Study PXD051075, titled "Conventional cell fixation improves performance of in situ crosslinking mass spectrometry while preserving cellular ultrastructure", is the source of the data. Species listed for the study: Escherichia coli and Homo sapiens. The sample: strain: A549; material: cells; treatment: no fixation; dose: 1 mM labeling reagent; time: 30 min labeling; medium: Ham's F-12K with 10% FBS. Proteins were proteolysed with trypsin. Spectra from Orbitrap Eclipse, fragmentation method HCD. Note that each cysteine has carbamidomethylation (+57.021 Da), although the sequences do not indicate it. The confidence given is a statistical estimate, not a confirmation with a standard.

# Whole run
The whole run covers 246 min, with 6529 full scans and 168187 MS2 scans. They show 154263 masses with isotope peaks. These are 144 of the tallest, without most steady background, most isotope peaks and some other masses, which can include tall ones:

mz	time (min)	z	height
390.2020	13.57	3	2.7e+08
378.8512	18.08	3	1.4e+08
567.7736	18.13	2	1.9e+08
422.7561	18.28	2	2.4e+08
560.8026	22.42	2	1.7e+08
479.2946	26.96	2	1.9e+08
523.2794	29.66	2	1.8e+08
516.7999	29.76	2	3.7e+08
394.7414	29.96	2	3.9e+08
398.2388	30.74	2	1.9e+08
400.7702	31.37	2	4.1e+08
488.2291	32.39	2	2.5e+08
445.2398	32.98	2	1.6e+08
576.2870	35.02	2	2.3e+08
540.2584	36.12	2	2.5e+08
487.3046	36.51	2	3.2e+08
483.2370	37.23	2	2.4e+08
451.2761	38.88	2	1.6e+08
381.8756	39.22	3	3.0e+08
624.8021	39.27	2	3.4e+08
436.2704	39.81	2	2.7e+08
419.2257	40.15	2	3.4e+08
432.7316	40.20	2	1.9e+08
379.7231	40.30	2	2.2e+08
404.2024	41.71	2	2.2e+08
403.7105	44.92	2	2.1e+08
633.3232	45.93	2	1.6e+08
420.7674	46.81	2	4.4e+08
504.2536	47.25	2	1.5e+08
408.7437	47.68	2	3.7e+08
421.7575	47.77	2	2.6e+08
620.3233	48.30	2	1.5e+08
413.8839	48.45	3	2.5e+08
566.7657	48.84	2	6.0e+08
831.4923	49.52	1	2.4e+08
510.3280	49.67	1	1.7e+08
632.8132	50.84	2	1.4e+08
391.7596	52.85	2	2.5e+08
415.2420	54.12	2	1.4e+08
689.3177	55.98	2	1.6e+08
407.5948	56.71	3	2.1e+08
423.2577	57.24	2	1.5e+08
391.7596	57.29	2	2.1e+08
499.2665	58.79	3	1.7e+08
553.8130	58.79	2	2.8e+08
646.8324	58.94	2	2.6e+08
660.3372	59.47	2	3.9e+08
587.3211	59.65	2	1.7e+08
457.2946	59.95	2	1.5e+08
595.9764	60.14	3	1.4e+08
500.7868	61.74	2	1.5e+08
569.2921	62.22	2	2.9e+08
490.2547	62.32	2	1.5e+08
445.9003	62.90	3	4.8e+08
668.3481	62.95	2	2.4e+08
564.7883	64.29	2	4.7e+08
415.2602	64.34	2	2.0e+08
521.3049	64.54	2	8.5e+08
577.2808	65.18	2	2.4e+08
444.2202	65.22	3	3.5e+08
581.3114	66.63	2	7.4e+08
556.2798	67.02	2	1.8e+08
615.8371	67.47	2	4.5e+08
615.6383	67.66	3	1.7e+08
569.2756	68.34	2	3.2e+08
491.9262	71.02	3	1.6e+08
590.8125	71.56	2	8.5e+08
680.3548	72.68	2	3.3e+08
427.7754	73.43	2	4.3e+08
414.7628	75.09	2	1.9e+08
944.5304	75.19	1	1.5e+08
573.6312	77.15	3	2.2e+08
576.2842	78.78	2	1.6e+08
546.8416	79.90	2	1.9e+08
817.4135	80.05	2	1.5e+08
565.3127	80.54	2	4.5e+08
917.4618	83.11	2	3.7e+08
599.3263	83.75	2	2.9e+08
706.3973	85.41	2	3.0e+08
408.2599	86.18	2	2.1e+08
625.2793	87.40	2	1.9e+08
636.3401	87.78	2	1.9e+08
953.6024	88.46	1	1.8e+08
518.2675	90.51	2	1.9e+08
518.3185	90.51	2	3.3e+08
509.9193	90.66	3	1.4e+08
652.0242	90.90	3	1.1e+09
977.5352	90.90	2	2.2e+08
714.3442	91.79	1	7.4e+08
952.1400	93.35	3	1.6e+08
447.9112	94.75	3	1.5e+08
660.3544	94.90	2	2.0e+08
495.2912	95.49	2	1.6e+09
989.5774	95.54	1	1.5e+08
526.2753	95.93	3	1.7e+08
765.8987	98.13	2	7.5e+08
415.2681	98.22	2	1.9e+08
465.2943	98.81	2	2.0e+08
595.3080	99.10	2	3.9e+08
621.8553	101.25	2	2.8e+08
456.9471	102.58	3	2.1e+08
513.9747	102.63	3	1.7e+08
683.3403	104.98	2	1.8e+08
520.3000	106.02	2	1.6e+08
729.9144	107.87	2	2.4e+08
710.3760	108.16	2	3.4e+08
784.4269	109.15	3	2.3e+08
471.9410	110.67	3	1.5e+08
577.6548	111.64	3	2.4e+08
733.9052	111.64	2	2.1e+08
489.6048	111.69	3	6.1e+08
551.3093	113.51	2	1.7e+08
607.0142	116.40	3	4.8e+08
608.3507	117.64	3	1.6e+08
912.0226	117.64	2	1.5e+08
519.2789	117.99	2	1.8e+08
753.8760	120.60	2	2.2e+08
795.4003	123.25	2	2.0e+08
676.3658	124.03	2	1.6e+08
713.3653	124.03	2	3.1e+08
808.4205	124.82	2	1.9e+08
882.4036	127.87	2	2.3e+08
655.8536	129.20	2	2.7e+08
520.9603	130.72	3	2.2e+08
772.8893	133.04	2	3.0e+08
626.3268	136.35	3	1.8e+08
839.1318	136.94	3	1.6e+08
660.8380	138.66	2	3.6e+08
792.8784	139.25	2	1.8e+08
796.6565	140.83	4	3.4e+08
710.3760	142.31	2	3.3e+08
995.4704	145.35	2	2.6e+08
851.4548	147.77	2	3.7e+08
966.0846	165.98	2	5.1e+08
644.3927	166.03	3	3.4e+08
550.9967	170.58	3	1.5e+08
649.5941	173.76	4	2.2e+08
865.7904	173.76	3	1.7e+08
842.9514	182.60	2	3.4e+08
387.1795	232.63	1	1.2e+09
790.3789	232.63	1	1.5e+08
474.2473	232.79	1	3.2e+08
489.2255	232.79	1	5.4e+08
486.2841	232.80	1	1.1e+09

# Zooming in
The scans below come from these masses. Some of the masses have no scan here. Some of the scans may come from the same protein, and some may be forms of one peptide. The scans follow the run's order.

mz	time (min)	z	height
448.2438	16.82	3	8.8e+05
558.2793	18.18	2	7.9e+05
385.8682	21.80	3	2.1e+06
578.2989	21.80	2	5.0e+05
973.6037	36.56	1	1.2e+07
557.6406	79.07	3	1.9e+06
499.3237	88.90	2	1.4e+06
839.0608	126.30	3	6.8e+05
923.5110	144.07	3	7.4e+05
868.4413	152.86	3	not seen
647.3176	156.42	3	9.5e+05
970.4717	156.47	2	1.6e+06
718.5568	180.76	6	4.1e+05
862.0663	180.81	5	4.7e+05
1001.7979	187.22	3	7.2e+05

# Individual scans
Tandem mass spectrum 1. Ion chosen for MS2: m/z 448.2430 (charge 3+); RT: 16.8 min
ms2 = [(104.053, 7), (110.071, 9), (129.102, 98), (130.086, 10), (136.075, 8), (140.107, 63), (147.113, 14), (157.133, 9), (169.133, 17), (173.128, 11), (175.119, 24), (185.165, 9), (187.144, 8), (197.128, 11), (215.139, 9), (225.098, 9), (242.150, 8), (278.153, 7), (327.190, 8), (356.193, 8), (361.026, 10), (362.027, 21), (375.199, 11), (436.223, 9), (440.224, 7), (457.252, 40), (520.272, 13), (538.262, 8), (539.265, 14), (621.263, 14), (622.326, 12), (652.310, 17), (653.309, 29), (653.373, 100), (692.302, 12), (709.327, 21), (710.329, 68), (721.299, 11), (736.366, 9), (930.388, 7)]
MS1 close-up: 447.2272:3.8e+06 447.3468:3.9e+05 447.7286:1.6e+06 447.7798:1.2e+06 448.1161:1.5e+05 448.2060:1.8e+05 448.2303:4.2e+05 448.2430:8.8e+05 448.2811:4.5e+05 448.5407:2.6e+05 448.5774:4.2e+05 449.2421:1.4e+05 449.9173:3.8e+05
Peak identities:
y1	147.11
y2	278.15
y4	436.22
y6	622.33
y7	736.37
y1-H2O	129.10
y1-NH3	130.09
imm. M	104.05
imm. H	110.07
Hits:
1) VKEHINSVSAMK, probable
From: Cytoplasmic dynein 1 heavy chain 1 (DYNC1H1, Q14204)

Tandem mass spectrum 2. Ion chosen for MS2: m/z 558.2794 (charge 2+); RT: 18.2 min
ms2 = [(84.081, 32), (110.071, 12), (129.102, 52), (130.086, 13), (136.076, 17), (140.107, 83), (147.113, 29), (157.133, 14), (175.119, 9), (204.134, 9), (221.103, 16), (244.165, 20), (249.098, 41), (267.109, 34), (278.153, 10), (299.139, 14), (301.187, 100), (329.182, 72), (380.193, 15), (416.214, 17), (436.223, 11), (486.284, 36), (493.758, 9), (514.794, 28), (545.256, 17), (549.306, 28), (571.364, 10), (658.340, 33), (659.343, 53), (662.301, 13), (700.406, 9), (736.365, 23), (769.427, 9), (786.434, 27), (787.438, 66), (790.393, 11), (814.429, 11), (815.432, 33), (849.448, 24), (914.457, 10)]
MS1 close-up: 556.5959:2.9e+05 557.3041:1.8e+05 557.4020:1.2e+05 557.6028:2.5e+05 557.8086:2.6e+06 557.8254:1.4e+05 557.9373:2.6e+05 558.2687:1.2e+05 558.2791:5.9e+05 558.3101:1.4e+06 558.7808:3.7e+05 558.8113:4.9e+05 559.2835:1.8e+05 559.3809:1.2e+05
Compared with scan 1, the neutral mass is about 227.16 Da lighter. The peaks in common include scan 1's y1, y2, y4 and y7.
Peak identities:
y1	147.11
y2	278.15
y4	436.22
y7	736.37
y8	849.45
y9++	493.76
b2	267.11
b3	380.19
y1-H2O	129.10
y1-NH3	130.09
b2-H2O	249.10
imm. K-NH3	84.08
imm. H	110.07
Hits:
1) EHINSVSAMK, secure
From: Cytoplasmic dynein 1 heavy chain 1 (DYNC1H1, Q14204)

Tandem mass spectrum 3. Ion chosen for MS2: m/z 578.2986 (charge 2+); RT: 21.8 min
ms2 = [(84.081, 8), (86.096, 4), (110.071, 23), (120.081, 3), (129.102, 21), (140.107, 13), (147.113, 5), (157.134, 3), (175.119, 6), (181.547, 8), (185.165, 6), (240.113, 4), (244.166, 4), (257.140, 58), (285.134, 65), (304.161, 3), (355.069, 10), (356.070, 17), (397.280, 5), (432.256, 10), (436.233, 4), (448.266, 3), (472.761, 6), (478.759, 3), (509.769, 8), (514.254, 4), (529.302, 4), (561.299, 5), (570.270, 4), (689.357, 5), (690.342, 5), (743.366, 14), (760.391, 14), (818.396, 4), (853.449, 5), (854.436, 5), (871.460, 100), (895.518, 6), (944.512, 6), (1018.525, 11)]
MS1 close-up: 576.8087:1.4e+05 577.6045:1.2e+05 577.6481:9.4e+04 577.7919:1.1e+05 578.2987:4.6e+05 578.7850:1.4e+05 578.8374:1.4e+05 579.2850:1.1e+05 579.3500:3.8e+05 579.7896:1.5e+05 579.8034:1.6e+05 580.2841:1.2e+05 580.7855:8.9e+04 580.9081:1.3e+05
Peak identities:
y1	147.11
y3	432.26
y7	871.46
y7++	436.23
y8	1018.53
y8++	509.77
b2	285.13
y1-H2O	129.10
y7-H2O	853.45
y7-NH3	854.44
a2	257.14
imm. K-NH3	84.08
imm. L/I	86.10
imm. H	110.07
imm. F	120.08
Hits:
1) HFPNIDREK, probable
From: Cytoplasmic dynein 1 heavy chain 1 (DYNC1H1, Q14204)

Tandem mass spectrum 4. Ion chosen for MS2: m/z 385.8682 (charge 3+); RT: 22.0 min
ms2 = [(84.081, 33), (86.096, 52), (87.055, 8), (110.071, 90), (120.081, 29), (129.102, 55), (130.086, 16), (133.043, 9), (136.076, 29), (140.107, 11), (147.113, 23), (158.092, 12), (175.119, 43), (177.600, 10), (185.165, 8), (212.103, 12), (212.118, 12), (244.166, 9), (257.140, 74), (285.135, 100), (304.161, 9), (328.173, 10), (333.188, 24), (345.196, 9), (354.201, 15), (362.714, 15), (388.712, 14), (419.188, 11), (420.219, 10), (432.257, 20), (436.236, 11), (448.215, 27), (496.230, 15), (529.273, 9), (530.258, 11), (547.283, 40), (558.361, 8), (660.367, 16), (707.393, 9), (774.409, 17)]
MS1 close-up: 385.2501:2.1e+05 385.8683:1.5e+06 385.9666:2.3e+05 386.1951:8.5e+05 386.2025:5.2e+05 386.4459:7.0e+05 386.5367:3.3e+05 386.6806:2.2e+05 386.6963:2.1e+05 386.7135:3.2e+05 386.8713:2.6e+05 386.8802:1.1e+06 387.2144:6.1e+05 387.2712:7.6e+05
Same neutral mass as scan 3, at another charge and at about the same time. Recurring here: that scan's b2, y1, y3 and y7++.
Peak identities:
y1	147.11
y3	432.26
y4	547.28
y5	660.37
y6	774.41
y7++	436.24
b2	285.14
b4	496.23
y1-H2O	129.10
y1-NH3	130.09
y4-H2O	529.27
y4-NH3	530.26
a2	257.14
int(PN)	212.10
imm. K-NH3	84.08
imm. L/I	86.10
imm. N	87.06
imm. H	110.07
imm. F	120.08
Hits:
1) HFPNIDREK, secure
From: Cytoplasmic dynein 1 heavy chain 1 (DYNC1H1, Q14204)

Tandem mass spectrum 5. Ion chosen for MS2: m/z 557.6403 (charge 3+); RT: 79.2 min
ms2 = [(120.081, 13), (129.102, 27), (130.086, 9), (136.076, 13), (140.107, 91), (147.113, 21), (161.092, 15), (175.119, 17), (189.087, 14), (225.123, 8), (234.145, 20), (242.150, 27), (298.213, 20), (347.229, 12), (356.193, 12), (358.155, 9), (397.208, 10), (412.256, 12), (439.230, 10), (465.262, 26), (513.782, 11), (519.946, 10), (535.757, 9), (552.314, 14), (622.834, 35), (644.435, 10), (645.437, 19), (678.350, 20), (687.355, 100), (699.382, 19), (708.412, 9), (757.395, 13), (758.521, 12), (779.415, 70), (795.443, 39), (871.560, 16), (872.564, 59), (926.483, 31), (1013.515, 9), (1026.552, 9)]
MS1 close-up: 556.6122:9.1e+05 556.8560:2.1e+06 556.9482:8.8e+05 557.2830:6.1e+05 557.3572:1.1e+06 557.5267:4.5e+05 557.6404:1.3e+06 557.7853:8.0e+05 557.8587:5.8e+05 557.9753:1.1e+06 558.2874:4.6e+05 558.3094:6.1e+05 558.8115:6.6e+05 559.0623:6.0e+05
Peak identities:
y1	175.12
y7++	465.26
y10++	622.83
y11++	687.36
y12++	779.42
y12+++	519.95
b2	298.21
y11-H2O++	678.35
Hits:
1) IK(prop)ETVDQVEELRR, uncertain
From: Cytoplasmic dynein 1 heavy chain 1 (DYNC1H1, Q14204), if the peptide is right

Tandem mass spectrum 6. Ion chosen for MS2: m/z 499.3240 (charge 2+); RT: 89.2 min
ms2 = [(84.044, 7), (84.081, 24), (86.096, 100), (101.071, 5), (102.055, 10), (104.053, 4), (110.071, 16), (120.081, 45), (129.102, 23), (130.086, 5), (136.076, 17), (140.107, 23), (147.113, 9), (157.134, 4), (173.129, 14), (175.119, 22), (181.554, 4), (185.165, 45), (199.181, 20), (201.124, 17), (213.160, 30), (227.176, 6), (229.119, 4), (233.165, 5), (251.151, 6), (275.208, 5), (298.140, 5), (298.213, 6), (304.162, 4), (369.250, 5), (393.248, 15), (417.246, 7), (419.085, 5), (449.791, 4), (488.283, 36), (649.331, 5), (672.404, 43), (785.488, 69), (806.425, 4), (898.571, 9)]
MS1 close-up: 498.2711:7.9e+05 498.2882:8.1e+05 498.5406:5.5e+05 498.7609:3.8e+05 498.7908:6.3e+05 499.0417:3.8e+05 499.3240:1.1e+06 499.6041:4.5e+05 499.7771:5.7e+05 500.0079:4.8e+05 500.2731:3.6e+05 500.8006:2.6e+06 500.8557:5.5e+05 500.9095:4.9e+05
Peak identities:
y1	175.12
y2	304.16
y3	417.25
y4	488.28
y5	672.40
y6	785.49
y6++	393.25
y7	898.57
y7++	449.79
b2	213.16
a2	185.17
int(LL-CO)	199.18
int(LL)	227.18
int(LK(prop))	298.21
int(LK(prop)A)	369.25
imm. E-H2O	84.04
imm. L/I	86.10
imm. E	102.06
Hits:
1) VLLK(prop)ALER, probable
From: Cytoplasmic dynein 1 heavy chain 1 (DYNC1H1, Q14204)

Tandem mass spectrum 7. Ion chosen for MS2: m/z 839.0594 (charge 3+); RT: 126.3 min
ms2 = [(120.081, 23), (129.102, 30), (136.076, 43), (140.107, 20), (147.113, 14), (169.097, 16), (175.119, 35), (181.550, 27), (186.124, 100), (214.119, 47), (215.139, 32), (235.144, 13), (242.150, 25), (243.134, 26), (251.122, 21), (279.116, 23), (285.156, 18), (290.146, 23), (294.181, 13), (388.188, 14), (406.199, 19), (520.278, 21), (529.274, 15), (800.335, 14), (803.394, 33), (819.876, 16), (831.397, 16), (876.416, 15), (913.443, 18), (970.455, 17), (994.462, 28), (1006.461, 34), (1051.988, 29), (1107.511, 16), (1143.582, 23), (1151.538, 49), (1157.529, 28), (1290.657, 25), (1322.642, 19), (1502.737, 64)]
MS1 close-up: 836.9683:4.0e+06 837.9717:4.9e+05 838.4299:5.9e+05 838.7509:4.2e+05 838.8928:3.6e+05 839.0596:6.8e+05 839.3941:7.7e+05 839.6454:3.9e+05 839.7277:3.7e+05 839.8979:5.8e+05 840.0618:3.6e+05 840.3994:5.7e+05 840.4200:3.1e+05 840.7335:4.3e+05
Peak identities:
y1	175.12
y9	1143.58
y10	1290.66
y12	1502.74
y15++	913.44
y16++	970.46
y17++	1051.99
y19++	1151.54
b2	214.12
b3	285.16
y18-NH3++	1107.51
a2	186.12
int(IE-CO)	215.14
int(QI)	242.15
int(IE)	243.13
imm. F	120.08
imm. Y	136.08
Hits:
1) NVAQYNAN(deam)HPDFPMQIEQLER, favoured
2) NVAQYN(deam)ANHPDFPMQIEQLER, outside chance
Positional isomers that this scan does not fully resolve.
From: Cytoplasmic dynein 1 heavy chain 1 (DYNC1H1, Q14204)

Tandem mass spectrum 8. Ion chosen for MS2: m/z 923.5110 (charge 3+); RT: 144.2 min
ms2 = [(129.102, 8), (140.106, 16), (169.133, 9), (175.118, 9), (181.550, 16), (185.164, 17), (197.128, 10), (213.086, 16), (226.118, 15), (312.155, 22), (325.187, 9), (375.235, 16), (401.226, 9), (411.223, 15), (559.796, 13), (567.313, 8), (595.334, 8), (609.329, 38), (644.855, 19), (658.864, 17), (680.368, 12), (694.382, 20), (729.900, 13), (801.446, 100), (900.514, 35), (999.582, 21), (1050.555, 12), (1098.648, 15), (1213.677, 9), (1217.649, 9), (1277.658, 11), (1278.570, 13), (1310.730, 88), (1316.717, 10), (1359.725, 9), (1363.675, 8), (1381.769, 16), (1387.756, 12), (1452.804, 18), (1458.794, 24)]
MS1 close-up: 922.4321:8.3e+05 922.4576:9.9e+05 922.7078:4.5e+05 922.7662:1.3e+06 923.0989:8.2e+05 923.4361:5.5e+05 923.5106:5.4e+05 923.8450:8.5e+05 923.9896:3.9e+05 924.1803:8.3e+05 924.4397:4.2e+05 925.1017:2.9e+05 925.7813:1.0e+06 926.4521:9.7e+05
Peak identities:
y1	175.12
y3	375.24
y7	801.45
y7++	401.23
y8	900.51
y9	999.58
y10	1098.65
y11	1213.68
y12	1310.73
y13	1381.77
y14	1452.80
b2	197.13
b3	325.19
b5	567.31
b10	1217.65
b10++	609.33
b11	1316.72
b11++	658.86
b12	1387.76
b12++	694.38
b13	1458.79
b13++	729.90
a2	169.13
int(PD)	213.09
int(PQ)	226.12
int(PDV)	312.16
int(PDVV)	411.22
Hits:
1) VPQIEVETHK(prop)VAAPDVVVPTLDTVR, favoured
From: Cytoplasmic dynein 1 heavy chain 1 (DYNC1H1, Q14204), if the peptide is right

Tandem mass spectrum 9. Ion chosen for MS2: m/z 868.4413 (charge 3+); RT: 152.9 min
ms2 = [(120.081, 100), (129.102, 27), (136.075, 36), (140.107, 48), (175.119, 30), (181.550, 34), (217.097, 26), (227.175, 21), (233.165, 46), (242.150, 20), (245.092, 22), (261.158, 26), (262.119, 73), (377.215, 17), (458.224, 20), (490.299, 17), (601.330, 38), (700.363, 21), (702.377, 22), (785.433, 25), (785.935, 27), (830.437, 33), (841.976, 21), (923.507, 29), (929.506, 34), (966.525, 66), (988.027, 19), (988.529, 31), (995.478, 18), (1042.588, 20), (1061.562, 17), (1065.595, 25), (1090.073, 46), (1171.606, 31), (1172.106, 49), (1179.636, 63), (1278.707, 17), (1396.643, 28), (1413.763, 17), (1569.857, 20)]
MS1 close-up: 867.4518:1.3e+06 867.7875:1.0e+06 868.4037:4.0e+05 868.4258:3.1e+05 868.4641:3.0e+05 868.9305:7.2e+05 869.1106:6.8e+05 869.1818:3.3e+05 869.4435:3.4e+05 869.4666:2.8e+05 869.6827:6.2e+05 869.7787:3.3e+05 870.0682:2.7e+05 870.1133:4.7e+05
Peak identities:
y1	175.12
y5	601.33
y6	702.38
y7	830.44
y8	929.51
y9	1042.59
y12	1413.76
y14	1569.86
y14++	785.43
y15++	841.98
y16++	923.51
y17++	988.03
y18++	1061.56
y19++	1090.07
y20++	1171.61
b2	262.12
b2-NH3	245.09
imm. F	120.08
imm. Y	136.08
y14++ 13C	785.94
y17++ 13C	988.53
y20++ 13C	1172.11
Hits:
1) FNYGFEYLGVQDKLVQTPLTDR, secure
From: Cytoplasmic dynein 1 heavy chain 1 (DYNC1H1, Q14204)

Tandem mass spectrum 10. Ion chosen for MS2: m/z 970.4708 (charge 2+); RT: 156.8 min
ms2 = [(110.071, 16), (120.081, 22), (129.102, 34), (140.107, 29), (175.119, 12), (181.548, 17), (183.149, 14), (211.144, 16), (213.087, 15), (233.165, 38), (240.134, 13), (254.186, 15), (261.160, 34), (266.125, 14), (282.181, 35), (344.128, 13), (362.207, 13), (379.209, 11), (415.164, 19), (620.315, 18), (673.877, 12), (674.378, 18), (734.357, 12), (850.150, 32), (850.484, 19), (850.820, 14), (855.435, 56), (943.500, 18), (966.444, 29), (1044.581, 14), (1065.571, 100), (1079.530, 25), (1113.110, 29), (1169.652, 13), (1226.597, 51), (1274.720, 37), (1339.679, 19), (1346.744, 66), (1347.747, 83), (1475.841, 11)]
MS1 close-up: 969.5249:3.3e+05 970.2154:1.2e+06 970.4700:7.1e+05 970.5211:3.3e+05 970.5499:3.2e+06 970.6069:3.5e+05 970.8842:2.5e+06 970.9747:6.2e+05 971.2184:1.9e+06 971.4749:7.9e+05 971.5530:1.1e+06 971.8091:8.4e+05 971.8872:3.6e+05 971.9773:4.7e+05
Peak identities:
y1	175.12
y6	620.32
y7	734.36
y9	966.44
y10	1079.53
y11	1226.60
y12	1339.68
imm. F	120.08
Hits:
1) VSPDMAIFITMNPGYAGR, probable
From: Cytoplasmic dynein 1 heavy chain 1 (DYNC1H1, Q14204)

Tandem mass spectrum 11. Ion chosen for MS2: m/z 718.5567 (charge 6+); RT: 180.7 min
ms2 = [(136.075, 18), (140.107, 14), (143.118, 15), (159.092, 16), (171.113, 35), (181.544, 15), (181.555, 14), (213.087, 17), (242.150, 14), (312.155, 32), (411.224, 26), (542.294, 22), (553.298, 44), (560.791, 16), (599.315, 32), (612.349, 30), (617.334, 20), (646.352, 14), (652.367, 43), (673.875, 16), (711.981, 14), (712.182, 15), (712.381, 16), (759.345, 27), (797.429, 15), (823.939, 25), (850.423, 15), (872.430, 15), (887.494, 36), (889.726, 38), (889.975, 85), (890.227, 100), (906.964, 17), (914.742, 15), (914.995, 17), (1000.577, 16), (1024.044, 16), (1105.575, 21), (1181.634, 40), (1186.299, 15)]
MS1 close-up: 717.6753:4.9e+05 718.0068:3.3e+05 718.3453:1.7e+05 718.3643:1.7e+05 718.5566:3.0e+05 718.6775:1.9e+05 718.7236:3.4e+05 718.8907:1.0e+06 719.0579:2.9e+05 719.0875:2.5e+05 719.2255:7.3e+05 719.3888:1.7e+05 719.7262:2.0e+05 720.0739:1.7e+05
Peak identities:
y6	542.29
y7	599.32
y8	759.35
y9	872.43
y12	1181.63
y16++	823.94
y19++	1024.04
y20++	1105.58
b2	171.11
b3	242.15
b6	553.30
b7	652.37
b24+++	887.49
a2	143.12
int(PD)	213.09
int(PDV)	312.16
int(PDVV)	411.22
imm. Y	136.08
imm. W	159.09
Hits:
1) VAAPDVVVPTLDTVRHEALLYTWLAEHKPLVLCGPPGSGK, probable
From: Cytoplasmic dynein 1 heavy chain 1 (DYNC1H1, Q14204)

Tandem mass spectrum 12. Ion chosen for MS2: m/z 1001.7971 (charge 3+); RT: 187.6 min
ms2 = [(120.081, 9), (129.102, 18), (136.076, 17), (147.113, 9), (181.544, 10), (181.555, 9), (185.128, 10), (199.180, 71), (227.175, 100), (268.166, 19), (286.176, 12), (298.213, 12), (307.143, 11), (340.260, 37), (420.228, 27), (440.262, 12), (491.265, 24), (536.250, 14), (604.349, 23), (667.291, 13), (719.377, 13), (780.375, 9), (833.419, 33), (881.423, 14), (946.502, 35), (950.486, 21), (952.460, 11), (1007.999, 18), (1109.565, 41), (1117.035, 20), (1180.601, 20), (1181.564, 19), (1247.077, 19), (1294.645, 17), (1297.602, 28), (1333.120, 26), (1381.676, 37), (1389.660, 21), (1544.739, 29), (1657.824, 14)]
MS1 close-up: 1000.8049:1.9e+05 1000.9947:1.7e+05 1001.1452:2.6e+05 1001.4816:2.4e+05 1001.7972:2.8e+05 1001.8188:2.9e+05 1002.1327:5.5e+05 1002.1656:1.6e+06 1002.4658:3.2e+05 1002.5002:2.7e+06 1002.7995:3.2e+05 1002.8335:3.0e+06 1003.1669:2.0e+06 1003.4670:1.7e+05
Peak identities:
y1	147.11
y2	307.14
y4	536.25
y5	667.29
y6	780.38
y7	881.42
y8	952.46
y1-H2O	129.10
b13-NH3	1294.65
imm. F	120.08
imm. Y	136.08
Hits:
1) MNTLLAN(deam)GEVPGLFEGDEYATLMTQCK, uncertain
2) MN(deam)TLLANGEVPGLFEGDEYATLMTQCK, outside chance
Positional isomers that this scan does not fully resolve.
From: Cytoplasmic dynein 1 heavy chain 1 (DYNC1H1, Q14204), if the peptide is right

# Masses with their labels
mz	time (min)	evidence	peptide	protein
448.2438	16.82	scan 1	VKEHINSVSAMK	DYNC1H1
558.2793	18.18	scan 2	EHINSVSAMK	DYNC1H1
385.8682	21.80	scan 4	HFPNIDREK	DYNC1H1
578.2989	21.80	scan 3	HFPNIDREK	DYNC1H1
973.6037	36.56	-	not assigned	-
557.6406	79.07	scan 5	IK(prop)ETVDQVEELRR (only a guess)	DYNC1H1, if the peptide is right
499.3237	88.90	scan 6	VLLK(prop)ALER	DYNC1H1
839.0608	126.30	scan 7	NVAQYNAN(deam)HPDFPMQIEQLER (site uncertain)	DYNC1H1
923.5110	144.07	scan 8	VPQIEVETHK(prop)VAAPDVVVPTLDTVR (uncertain)	DYNC1H1, if the peptide is right
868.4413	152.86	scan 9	FNYGFEYLGVQDKLVQTPLTDR	DYNC1H1
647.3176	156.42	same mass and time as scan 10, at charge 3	VSPDMAIFITMNPGYAGR	DYNC1H1
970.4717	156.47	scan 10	VSPDMAIFITMNPGYAGR	DYNC1H1
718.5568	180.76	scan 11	VAAPDVVVPTLDTVRHEALLYTWLAEHKPLVLCGPPGSGK	DYNC1H1
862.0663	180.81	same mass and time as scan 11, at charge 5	VAAPDVVVPTLDTVRHEALLYTWLAEHKPLVLCGPPGSGK	DYNC1H1
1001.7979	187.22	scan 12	MNTLLAN(deam)GEVPGLFEGDEYATLMTQCK (uncertain)	DYNC1H1, if the peptide is right

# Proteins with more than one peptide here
- Scans 1, 2, 3, 4, 6, 7, 9, 10 and 11: 8 peptides of Cytoplasmic dynein 1 heavy chain 1 (DYNC1H1, Q14204). These scans cover residues 1497-1508, 1866-1887, 2008-2025, 2236-2243, 2468-2488, 2562-2601 and 2857-2865 of its 4646 residues. Scans 5, 8 and 12 may belong here too.